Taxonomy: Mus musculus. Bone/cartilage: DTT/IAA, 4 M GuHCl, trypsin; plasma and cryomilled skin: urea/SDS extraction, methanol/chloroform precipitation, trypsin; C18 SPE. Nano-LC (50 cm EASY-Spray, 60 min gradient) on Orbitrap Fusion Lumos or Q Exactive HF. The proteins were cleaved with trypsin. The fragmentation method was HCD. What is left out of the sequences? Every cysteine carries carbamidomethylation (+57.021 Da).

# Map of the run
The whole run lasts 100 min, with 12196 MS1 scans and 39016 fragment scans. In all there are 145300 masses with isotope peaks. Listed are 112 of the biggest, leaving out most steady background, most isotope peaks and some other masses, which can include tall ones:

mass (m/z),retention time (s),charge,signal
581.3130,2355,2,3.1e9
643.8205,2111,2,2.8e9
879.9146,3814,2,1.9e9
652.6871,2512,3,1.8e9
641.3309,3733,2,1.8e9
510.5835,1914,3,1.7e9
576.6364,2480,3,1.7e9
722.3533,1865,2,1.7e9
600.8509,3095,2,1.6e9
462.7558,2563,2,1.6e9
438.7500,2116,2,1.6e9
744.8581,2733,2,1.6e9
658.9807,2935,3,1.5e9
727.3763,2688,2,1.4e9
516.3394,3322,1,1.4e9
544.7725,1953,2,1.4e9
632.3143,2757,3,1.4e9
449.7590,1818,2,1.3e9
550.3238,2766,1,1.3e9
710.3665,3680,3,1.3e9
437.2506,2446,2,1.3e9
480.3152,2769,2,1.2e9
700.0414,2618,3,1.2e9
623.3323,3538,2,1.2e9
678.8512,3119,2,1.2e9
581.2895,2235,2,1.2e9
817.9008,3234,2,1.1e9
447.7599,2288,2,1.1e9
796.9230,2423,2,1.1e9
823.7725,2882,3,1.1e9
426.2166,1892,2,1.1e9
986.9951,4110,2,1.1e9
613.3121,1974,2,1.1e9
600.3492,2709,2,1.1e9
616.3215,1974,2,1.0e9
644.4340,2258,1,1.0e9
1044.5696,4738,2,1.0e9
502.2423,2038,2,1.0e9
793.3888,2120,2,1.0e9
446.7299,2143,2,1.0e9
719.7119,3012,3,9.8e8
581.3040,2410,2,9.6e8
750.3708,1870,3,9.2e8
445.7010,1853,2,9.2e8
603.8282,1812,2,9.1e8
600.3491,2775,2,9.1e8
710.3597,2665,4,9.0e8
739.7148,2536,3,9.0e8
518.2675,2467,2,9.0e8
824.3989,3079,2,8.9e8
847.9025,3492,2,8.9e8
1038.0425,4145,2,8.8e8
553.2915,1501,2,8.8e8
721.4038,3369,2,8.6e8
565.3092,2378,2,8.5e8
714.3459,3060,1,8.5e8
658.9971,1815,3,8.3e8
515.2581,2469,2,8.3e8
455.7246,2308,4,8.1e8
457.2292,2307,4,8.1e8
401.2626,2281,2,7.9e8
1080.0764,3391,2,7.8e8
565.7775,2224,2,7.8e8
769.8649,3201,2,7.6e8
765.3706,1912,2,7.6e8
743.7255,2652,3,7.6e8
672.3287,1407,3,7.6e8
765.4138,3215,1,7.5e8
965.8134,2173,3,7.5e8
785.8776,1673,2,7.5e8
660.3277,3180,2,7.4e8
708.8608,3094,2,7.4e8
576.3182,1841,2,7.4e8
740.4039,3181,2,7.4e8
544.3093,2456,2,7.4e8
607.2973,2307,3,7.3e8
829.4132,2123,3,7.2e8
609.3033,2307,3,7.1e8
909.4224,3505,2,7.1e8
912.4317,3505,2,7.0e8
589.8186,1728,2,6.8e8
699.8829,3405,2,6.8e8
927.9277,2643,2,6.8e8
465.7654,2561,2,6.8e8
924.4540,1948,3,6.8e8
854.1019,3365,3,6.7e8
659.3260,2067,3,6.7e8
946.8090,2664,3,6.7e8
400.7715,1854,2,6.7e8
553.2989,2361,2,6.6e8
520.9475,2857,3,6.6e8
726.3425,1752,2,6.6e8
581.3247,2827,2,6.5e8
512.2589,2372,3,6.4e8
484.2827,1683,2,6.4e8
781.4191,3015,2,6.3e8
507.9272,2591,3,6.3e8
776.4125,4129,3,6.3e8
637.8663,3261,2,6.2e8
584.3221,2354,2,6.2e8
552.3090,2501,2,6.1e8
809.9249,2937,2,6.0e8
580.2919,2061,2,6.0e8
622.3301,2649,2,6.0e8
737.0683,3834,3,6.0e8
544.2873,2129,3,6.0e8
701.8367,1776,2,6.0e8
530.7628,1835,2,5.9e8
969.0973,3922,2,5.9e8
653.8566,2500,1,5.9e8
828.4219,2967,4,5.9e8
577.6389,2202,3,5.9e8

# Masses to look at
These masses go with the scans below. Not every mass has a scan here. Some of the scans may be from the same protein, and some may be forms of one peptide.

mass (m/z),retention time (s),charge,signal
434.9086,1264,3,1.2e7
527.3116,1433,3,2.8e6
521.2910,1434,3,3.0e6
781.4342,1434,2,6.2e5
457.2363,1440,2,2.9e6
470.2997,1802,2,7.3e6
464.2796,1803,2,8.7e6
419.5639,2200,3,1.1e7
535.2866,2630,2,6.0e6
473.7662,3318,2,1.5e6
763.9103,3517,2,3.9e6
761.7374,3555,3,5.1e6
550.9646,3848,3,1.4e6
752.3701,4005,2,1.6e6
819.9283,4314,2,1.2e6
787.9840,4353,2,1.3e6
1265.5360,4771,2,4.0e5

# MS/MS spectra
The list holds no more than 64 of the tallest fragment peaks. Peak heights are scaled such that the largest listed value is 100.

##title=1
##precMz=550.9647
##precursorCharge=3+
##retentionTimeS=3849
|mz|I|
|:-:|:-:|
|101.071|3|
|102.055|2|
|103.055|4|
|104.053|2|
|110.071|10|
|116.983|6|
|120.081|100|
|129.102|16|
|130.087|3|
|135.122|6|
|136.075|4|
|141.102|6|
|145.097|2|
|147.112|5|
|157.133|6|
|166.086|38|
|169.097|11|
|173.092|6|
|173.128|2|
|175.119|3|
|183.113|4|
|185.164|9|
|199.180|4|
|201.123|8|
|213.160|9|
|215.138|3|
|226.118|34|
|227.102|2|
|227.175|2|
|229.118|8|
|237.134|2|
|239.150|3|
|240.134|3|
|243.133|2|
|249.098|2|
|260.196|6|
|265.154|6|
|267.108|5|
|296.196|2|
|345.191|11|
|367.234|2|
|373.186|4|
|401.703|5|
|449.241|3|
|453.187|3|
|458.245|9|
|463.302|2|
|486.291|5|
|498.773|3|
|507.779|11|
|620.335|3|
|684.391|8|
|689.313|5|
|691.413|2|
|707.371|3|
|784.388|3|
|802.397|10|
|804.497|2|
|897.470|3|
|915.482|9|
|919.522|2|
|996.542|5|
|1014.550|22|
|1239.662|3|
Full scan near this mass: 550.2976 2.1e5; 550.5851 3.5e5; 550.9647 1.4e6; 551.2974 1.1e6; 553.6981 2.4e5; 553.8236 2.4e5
Call: EHWVHILVPAGFVF (confident)
Source protein: NADH dehydrogenase [ubiquinone] 1 beta subcomplex subunit 1 (Ndufb1, P0DN34)
Assigned peaks:
ion	m/z
a1+	102.055
immonium H	110.071
immonium F	120.081
PA-CO internal	141.102
y1+	166.086
PA internal	169.097
LV-CO internal	185.164
IL-CO internal	199.180
LV internal	213.160
PAG internal	226.118
IL internal	227.175
VH internal	237.134
b2-H2O+	249.098
y2+	265.154
b2+	267.108
PAGF internal	373.186
b6++	401.703
b7-H2O++	449.241
b3+	453.187
b7++	458.245
VHIL internal	463.302
b8-H2O++	498.773
b8++	507.779
b11++	620.335
b5+	689.313
b6-H2O+	784.388
b6+	802.397
b7-H2O+	897.470
b7+	915.482
b8-H2O+	996.542
b8+	1014.550
b11+	1239.662

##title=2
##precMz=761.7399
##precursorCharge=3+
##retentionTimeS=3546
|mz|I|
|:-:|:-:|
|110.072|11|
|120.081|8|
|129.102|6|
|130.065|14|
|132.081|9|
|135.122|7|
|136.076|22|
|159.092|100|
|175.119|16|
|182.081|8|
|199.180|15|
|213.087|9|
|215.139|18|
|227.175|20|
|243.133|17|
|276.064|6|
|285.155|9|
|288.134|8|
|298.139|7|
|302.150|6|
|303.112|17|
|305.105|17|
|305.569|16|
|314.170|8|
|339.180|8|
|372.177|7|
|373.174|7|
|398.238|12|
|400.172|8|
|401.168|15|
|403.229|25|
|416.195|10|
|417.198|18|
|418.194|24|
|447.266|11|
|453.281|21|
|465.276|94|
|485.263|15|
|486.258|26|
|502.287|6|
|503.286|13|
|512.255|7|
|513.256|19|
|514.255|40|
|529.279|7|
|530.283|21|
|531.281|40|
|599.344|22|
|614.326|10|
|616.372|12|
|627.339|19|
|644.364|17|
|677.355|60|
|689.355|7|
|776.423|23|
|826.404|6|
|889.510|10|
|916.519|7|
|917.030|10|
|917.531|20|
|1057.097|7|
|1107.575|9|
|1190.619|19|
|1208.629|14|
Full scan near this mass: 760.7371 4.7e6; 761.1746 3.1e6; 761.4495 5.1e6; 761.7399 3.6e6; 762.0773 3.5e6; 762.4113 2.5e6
Call: LYSLHPDPIATWLVPDPSQK(+6.02) (fairly confident)
Source protein: Osteopontin (Spp1, P10923)
Assigned peaks:
ion	m/z
immonium H	110.072
y1-H2O+	135.122
immonium Y	136.076
immonium W	159.092
y6++	339.180
y4-H2O+	447.266
y4+	465.276
b5+	614.326
y6+	677.355
y7+	776.423
b7+	826.404
y8+	889.510
b10+	1107.575
b11-H2O+	1190.619
b11+	1208.629

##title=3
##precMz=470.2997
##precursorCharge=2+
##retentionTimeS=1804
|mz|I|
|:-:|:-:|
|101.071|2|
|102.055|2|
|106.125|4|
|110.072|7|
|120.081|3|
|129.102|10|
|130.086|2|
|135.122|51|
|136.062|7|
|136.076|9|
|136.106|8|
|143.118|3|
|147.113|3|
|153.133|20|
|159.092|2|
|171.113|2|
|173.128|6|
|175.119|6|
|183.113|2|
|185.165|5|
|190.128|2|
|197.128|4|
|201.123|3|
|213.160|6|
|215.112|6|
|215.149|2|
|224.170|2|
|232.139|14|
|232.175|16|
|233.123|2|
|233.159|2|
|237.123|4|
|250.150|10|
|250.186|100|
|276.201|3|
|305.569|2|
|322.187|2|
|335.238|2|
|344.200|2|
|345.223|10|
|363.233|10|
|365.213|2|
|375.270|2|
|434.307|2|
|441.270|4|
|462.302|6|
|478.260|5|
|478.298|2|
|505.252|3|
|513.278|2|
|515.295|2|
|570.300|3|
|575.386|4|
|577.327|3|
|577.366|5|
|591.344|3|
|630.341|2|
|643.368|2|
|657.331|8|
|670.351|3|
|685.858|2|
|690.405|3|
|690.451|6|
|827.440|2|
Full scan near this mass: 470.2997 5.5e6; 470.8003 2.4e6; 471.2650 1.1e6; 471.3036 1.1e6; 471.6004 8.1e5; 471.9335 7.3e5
Call: DK(+6.02)LVLDPK(+6.02) (confident)
Source protein: Osteopontin (Spp1, P10923)
Assigned peaks:
ion	m/z
y1-H2O+	135.122
y1-NH3+	136.106
y1+	153.133
LV-CO internal	185.165
LV internal	213.160
b2-H2O+	232.139
y2-H2O+	232.175
b2-NH3+	233.123
y2-NH3+	233.159
b2+	250.150
y2+	250.186
a3+	335.238
b3-H2O+	345.223
b3+	363.233
y3+	365.213
a4+	434.307
LVLD internal	441.270
b4+	462.302
y4+	478.298
b5+	575.386
y5+	577.366
y6+	690.451

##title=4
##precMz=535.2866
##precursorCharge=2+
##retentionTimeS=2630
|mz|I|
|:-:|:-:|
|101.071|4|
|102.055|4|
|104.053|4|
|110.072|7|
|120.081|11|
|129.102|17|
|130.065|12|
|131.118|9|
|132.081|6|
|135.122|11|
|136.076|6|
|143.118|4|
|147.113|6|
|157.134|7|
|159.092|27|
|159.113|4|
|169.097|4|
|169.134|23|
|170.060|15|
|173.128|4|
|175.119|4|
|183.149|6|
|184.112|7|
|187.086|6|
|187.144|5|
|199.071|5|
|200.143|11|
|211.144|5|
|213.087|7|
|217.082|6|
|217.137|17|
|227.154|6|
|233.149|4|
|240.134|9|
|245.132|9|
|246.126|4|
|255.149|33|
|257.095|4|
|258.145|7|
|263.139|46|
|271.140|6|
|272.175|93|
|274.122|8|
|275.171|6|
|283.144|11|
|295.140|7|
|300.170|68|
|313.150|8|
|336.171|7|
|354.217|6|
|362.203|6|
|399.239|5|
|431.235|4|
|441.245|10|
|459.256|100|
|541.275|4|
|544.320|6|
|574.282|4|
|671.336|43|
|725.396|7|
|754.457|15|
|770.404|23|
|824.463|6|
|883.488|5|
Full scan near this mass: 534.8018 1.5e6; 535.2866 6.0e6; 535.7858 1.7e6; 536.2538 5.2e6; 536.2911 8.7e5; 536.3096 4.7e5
Call: WLVPDPSQK (confident)
Source protein: Osteopontin (Spp1, P10923)
Assigned peaks:
ion	m/z
immonium Q	101.071
y1-H2O+	129.102
y1+	147.113
immonium W	159.092
PD internal	213.087
y2-NH3+	258.145
a2+	272.175
y2+	275.171
PSQ-H2O internal	295.140
b2+	300.170
PSQ internal	313.150
y6++	336.171
y3+	362.203
b3+	399.239
y4-H2O+	441.245
y4+	459.256
y5+	574.282
y6+	671.336
y7+	770.404
y8+	883.488

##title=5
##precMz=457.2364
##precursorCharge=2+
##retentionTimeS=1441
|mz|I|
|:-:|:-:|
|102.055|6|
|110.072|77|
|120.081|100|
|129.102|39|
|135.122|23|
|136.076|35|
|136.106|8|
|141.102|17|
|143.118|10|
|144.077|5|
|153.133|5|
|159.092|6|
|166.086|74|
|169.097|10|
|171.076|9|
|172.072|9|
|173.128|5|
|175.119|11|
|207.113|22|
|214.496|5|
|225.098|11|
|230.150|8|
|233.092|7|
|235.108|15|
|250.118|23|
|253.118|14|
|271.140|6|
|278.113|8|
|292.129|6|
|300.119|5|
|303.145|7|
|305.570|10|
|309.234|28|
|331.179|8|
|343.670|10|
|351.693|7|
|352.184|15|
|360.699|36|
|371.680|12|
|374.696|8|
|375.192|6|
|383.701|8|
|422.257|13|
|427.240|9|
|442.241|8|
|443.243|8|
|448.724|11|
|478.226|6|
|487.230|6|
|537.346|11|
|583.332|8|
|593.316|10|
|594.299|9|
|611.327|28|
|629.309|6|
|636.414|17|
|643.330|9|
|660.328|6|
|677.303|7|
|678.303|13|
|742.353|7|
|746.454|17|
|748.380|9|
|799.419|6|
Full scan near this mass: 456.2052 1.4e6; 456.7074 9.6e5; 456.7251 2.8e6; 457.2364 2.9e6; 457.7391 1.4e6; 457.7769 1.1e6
Call: NGVRPSHF (confident)
Source protein: Small ribosomal subunit protein eS19 (Rps19, Q9CZX8)
Assigned peaks:
ion	m/z
immonium H	110.072
immonium F	120.081
a2+	144.077
y1+	166.086
b2+	172.072
SH internal	225.098
b3+	271.140
y2+	303.145
b7++	374.696
b4+	427.240
prec-NH3++	448.724
y4+	487.230
a6+	583.332
b6-H2O+	593.316
b6-NH3+	594.299
b6+	611.327
y5+	643.330
b7+	748.380
y7+	799.419

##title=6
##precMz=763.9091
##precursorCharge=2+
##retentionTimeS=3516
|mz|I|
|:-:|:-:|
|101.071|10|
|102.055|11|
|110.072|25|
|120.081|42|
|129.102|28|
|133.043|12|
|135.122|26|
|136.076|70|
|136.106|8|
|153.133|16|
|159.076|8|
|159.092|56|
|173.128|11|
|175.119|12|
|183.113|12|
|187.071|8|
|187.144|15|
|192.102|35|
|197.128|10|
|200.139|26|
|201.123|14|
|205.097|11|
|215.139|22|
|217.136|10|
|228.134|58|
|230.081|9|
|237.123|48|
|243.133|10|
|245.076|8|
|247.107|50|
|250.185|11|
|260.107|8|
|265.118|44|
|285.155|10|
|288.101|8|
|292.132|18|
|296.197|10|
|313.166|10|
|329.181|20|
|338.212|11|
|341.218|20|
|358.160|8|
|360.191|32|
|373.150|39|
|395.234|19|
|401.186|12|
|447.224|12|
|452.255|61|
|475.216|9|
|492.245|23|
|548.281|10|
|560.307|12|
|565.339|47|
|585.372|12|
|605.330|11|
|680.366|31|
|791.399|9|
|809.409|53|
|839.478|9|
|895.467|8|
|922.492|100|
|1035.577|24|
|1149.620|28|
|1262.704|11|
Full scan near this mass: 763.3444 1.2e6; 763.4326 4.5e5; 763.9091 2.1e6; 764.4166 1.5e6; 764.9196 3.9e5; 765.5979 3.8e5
Call: YTLNILEDIGGGQK(+6.02) (confident)
Source protein: Plastin-2 (Lcp1, Q61233)
Assigned peaks:
ion	m/z
immonium Q	101.071
immonium E	102.055
y1-H2O+	135.122
immonium Y	136.076
y1-NH3+	136.106
y1+	153.133
TL-CO internal	187.144
TL-H2O internal	197.128
LN-CO internal	200.139
TL internal	215.139
LN internal	228.134
a2+	237.123
LE internal	243.133
ED internal	245.076
b2-H2O+	247.107
b2+	265.118
IGGG internal	285.155
TLN internal	329.181
y3+	338.212
LNI internal	341.218
LED internal	358.160
b3-H2O+	360.191
y4+	395.234
y5+	452.255
b4-NH3+	475.216
b4+	492.245
y6+	565.339
b5+	605.330
y7+	680.366
y8-H2O+	791.399
y8+	809.409
y9+	922.492
y10+	1035.577
y11+	1149.620
y12+	1262.704

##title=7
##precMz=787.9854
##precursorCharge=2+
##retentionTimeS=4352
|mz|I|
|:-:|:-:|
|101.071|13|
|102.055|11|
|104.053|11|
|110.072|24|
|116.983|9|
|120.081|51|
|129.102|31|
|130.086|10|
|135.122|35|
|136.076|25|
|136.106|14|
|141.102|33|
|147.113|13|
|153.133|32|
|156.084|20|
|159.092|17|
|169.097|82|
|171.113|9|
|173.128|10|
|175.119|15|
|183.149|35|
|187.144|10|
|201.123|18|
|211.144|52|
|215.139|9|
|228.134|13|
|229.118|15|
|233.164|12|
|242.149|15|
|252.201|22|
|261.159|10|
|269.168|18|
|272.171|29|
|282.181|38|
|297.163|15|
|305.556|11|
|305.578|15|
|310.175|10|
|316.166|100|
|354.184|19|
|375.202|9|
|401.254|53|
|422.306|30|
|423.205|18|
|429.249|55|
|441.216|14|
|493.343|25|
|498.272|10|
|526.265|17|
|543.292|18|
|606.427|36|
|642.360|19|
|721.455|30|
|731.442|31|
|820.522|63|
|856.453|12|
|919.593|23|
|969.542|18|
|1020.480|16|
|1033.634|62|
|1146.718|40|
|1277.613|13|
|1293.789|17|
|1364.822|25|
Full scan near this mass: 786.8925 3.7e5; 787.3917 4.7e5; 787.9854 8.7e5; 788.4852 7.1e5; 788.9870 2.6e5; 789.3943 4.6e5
Call: IPAFLNVVDIAGLVK(+6.02) (confident)
Source protein: Obg-like ATPase 1 (Ola1, Q9CZ30)
Assigned peaks:
ion	m/z
immonium F	120.081
y1-H2O+	135.122
y1-NH3+	136.106
PA-CO internal	141.102
y1+	153.133
PA internal	169.097
GL internal	171.113
a2+	183.149
DI-CO internal	201.123
b2+	211.144
LN internal	228.134
DI internal	229.118
FL-CO internal	233.164
IAG internal	242.149
y2+	252.201
FL internal	261.159
b3+	282.181
PAF internal	316.166
FLN internal	375.202
a4+	401.254
y4+	422.306
b4+	429.249
y5+	493.343
PAFLN internal	543.292
y6+	606.427
PAFLNV internal	642.360
y7+	721.455
y14++	731.442
y8+	820.522
y9+	919.593
b9+	969.542
y10+	1033.634
y11+	1146.718
y12+	1293.789
y13+	1364.822

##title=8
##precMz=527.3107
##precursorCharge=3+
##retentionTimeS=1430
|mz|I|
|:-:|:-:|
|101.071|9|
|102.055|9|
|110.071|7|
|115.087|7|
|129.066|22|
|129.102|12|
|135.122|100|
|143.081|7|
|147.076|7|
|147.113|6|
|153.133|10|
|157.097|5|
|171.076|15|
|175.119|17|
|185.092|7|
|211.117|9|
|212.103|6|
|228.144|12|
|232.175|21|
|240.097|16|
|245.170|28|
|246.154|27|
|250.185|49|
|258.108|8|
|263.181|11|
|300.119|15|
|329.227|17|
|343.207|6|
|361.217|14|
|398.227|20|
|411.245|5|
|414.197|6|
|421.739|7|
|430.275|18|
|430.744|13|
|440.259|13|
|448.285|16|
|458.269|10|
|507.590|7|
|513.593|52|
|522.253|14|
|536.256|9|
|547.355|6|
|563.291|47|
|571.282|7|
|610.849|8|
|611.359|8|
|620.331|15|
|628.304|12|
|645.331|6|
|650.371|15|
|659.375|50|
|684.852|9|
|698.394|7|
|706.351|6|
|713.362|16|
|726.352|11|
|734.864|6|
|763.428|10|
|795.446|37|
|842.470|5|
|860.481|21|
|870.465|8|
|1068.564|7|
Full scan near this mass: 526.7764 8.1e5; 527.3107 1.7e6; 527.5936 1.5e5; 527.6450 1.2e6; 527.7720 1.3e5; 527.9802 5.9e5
Call: K(+6.02)QPPK(+6.02)EPSEVPTPK(+6.02) (confident)
Source protein: High mobility group protein HMG-I/HMG-Y (Q3TVP0)
Assigned peaks:
ion	m/z
immonium Q	101.071
immonium E	102.055
y1-H2O+	135.122
y1+	153.133
y2-H2O+	232.175
b2-H2O+	245.170
b2-NH3+	246.154
y2+	250.185
b2+	263.181
PPK(+6.02) internal	329.227
b3-NH3+	343.207
PK(+6.02)E internal	361.217
y8-H2O++	421.739
y4-H2O+	430.275
y8++	430.744
b4-NH3+	440.259
y4+	448.285
PPK(+6.02)E internal	458.269
y5+	547.355
y11++	610.849
y12-H2O++	650.371
y12++	659.375
y7+	763.428
y8-H2O+	842.470
y8+	860.481

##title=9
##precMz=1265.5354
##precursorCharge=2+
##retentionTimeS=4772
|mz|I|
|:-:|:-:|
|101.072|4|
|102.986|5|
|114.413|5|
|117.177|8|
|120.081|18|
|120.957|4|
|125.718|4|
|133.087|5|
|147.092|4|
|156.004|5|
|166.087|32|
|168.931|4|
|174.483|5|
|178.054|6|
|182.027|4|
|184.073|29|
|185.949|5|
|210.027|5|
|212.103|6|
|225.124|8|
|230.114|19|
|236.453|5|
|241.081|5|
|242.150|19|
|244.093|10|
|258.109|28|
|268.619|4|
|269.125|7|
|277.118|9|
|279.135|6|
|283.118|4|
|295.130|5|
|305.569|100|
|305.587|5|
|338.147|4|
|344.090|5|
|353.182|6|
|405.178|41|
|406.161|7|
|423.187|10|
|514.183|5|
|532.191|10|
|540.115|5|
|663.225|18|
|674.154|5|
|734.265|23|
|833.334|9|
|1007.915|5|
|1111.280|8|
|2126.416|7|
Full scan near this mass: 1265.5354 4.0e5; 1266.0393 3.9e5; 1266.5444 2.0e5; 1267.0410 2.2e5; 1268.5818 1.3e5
Call: none found

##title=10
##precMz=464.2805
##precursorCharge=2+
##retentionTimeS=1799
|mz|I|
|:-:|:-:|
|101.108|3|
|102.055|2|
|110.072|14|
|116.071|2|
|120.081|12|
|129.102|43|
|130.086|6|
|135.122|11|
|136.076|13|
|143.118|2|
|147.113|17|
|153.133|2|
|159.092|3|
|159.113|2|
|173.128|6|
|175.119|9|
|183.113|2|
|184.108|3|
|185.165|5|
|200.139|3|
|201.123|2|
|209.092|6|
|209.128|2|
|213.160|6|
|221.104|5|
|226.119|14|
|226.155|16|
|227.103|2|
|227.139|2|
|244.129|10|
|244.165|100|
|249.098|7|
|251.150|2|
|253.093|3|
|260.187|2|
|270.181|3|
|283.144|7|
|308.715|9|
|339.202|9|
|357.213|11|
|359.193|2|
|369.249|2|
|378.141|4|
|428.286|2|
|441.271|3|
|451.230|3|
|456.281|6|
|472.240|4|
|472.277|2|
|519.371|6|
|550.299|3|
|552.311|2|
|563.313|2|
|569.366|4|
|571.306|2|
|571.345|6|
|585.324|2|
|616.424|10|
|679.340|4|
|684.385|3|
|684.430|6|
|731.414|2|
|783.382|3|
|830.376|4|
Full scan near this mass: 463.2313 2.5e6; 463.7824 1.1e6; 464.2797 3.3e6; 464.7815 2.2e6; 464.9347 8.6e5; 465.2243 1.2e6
Call: DKLVLDPK (confident)
Source protein: Osteopontin (Spp1, P10923)
Assigned peaks:
ion	m/z
immonium K	101.108
y1-H2O+	129.102
y1-NH3+	130.086
y1+	147.113
LV-CO internal	185.165
LV internal	213.160
b2-H2O+	226.119
y2-H2O+	226.155
b2-NH3+	227.103
y2-NH3+	227.139
b2+	244.129
y2+	244.165
b3-H2O+	339.202
b3+	357.213
y3+	359.193
a4+	428.286
LVLD internal	441.271
b4+	456.281
y4+	472.277
b5+	569.366
y5+	571.345
y6+	684.430

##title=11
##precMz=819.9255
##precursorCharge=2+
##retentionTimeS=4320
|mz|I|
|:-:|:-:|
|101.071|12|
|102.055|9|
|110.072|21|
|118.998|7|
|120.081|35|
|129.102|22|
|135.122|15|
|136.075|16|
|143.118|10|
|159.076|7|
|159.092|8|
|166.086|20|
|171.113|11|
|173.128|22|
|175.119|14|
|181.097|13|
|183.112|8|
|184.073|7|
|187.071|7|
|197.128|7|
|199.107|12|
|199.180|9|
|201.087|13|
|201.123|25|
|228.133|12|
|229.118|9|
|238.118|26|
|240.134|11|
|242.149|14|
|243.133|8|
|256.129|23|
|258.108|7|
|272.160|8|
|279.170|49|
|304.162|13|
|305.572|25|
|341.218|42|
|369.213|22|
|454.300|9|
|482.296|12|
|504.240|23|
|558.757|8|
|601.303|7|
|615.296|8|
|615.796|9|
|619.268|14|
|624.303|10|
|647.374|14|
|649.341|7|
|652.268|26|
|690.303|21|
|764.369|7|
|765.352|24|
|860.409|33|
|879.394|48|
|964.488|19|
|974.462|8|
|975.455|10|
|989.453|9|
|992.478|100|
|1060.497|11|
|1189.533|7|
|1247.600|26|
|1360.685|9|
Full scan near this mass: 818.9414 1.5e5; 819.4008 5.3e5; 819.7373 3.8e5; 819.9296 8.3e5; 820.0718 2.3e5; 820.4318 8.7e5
Call: DLDNGHINIPTGILF (confident)
Source protein: Complement decay-accelerating factor, GPI-anchored (Cd55, Q61475) (or a close relative)
Assigned peaks:
ion	m/z
immonium H	110.072
immonium F	120.081
GI-CO internal	143.118
TG internal	159.076
y1+	166.086
GI internal	171.113
PT-H2O internal	181.097
PT internal	199.107
a2+	201.123
IN internal	228.133
b2+	229.118
PTG-H2O internal	238.118
PTG internal	256.129
TGI internal	272.160
y2+	279.170
INI internal	341.218
IPTG internal	369.213
PTGIL internal	482.296
b12-H2O++	615.296
b12-NH3++	615.796
b12++	624.303
y6+	647.374
b6+	652.268
b7+	765.352
b8+	879.394
a9+	964.488
b9-H2O+	974.462
b9-NH3+	975.455
b9+	992.478
b12+	1247.600
b13+	1360.685

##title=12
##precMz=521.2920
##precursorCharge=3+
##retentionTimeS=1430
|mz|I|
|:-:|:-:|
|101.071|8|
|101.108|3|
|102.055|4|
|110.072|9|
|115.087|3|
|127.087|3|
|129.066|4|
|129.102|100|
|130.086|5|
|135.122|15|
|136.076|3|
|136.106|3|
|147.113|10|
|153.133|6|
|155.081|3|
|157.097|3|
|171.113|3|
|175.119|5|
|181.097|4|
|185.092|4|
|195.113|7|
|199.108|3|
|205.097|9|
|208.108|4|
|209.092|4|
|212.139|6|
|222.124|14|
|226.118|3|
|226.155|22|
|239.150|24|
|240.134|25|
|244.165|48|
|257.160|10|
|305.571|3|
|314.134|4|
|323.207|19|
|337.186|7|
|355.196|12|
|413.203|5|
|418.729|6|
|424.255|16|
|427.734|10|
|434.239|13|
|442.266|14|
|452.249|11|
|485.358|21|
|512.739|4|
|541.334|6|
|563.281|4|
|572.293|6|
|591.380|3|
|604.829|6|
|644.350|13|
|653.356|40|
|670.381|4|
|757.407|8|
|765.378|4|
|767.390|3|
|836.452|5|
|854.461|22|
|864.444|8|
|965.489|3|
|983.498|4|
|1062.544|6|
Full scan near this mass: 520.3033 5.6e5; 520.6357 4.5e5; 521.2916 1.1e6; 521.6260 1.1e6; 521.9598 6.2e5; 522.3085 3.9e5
Call: KQPPKEPSEVPTPK (confident)
Source protein: High mobility group protein HMG-I/HMG-Y (Q3TVP0)
Assigned peaks:
ion	m/z
immonium Q	101.071
a1+	101.108
immonium E	102.055
y1-H2O+	129.102
y1-NH3+	130.086
y1+	147.113
PS-CO internal	157.097
PT-CO internal	171.113
PT-H2O internal	181.097
PS internal	185.092
PP internal	195.113
PT internal	199.108
QP internal	226.118
y2-H2O+	226.155
b2-H2O+	239.150
b2-NH3+	240.134
y2+	244.165
b2+	257.160
EPS internal	314.134
PPK internal	323.207
b3-NH3+	337.186
PKE internal	355.196
PSEV internal	413.203
y8-H2O++	418.729
y4-H2O+	424.255
y8++	427.734
b4-NH3+	434.239
y4+	442.266
PPKE internal	452.249
y5+	541.334
y11++	604.829
y12-H2O++	644.350
y12++	653.356
y6+	670.381
y7+	757.407
y8-H2O+	836.452
y8+	854.461
y9-H2O+	965.489
y9+	983.498

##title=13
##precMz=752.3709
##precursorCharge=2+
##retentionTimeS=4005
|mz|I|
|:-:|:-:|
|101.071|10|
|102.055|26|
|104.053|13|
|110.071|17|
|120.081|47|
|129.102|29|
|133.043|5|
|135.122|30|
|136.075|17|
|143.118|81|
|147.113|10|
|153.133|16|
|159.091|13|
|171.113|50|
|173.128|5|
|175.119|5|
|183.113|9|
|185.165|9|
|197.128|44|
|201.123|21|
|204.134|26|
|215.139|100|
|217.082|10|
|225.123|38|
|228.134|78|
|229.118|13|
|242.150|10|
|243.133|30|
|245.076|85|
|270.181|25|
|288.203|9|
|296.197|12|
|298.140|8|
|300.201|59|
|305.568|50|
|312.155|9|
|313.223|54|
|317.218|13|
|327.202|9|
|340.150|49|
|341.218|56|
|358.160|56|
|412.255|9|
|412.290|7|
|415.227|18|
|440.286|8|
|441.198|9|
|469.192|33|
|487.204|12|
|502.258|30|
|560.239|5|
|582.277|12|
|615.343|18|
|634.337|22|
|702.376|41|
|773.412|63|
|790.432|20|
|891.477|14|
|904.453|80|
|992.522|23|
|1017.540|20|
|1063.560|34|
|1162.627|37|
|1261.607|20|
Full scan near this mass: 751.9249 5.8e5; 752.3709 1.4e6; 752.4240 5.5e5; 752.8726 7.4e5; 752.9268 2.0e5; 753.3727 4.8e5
Call: ELDELMASLSDFK(+6.02) (confident)
Source protein: Paxillin (Pxn, Q8VI36)
Assigned peaks:
ion	m/z
a1+	102.055
immonium M	104.053
immonium F	120.081
y1-H2O+	135.122
y1+	153.133
SL-CO internal	173.128
SL-H2O internal	183.113
SL internal	201.123
a2+	215.139
DE-CO internal	217.082
b2-H2O+	225.123
LD internal	229.118
b2+	243.133
DE internal	245.076
y2+	300.201
b3-H2O+	340.150
b3+	358.160
y3+	415.227
b4-H2O+	469.192
b4+	487.204
y4+	502.258
b5-H2O+	582.277
y5+	615.343
y6+	702.376
y7+	773.412
y8+	904.453
y9+	1017.540
y11+	1261.607

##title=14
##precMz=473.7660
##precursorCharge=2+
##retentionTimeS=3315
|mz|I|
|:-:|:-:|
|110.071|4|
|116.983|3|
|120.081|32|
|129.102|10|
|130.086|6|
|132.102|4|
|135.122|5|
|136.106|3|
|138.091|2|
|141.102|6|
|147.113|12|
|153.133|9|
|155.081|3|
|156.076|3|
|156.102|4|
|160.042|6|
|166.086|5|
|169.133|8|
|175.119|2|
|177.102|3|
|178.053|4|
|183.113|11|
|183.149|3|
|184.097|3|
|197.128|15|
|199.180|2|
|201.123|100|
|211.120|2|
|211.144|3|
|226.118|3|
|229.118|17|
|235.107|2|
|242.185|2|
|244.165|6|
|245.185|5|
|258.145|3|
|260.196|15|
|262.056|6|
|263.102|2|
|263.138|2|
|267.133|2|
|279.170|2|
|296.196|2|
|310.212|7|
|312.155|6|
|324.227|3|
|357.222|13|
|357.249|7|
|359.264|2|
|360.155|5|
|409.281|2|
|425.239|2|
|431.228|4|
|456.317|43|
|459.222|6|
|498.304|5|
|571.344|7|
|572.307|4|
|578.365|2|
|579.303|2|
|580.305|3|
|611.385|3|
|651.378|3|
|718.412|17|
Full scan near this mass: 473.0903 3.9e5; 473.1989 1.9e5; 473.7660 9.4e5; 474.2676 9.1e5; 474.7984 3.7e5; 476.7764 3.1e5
Call: DLFDPVIK (confident)
Source protein: Creatine kinase S-type, mitochondrial (Ckmt2, Q6P8J7)
Assigned peaks:
ion	m/z
immonium F	120.081
y1-H2O+	129.102
y1-NH3+	130.086
y1+	147.113
PV-CO internal	169.133
PV internal	197.128
a2+	201.123
b2+	229.118
FD-CO internal	235.107
y2-H2O+	242.185
y2+	260.196
FD internal	263.102
PVI internal	310.212
DPV internal	312.155
y3+	359.264
FDP internal	360.155
DPVI internal	425.239
y4+	456.317
FDPV internal	459.222
y5+	571.344
y6+	718.412

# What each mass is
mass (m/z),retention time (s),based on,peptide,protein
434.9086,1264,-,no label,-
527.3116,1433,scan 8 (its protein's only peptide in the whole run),K(+6.02)QPPK(+6.02)EPSEVPTPK(+6.02),High mobility group protein HMG-I/HMG-Y (Q3TVP0) (rests on one peptide)
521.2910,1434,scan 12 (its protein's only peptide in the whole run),KQPPKEPSEVPTPK,High mobility group protein HMG-I/HMG-Y (Q3TVP0) (rests on one peptide)
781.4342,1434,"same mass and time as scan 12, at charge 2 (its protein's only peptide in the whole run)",KQPPKEPSEVPTPK,High mobility group protein HMG-I/HMG-Y (Q3TVP0) (rests on one peptide)
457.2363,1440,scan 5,NGVRPSHF,Rps19
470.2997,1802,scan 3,DK(+6.02)LVLDPK(+6.02),Spp1
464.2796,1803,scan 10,DKLVLDPK,Spp1
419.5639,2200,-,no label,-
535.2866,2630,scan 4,WLVPDPSQK,Spp1
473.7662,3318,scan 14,DLFDPVIK,Ckmt2
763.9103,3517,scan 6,YTLNILEDIGGGQK(+6.02),Lcp1
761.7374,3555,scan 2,LYSLHPDPIATWLVPDPSQK(+6.02),Spp1
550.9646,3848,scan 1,EHWVHILVPAGFVF,Ndufb1
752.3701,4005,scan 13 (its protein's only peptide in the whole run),ELDELMASLSDFK(+6.02),Pxn (rests on one peptide)
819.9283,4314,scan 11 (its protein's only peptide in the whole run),DLDNGHINIPTGILF,Cd55 (or a close relative) (rests on one peptide)
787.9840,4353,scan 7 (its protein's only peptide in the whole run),IPAFLNVVDIAGLVK(+6.02),Ola1 (rests on one peptide)
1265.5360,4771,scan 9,no label,-

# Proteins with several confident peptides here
- Scans 2, 3, 4 and 10: 3 peptides of Osteopontin (Spp1, P10923). These scans cover residues 31-50 and 263-270 of its 294 residues.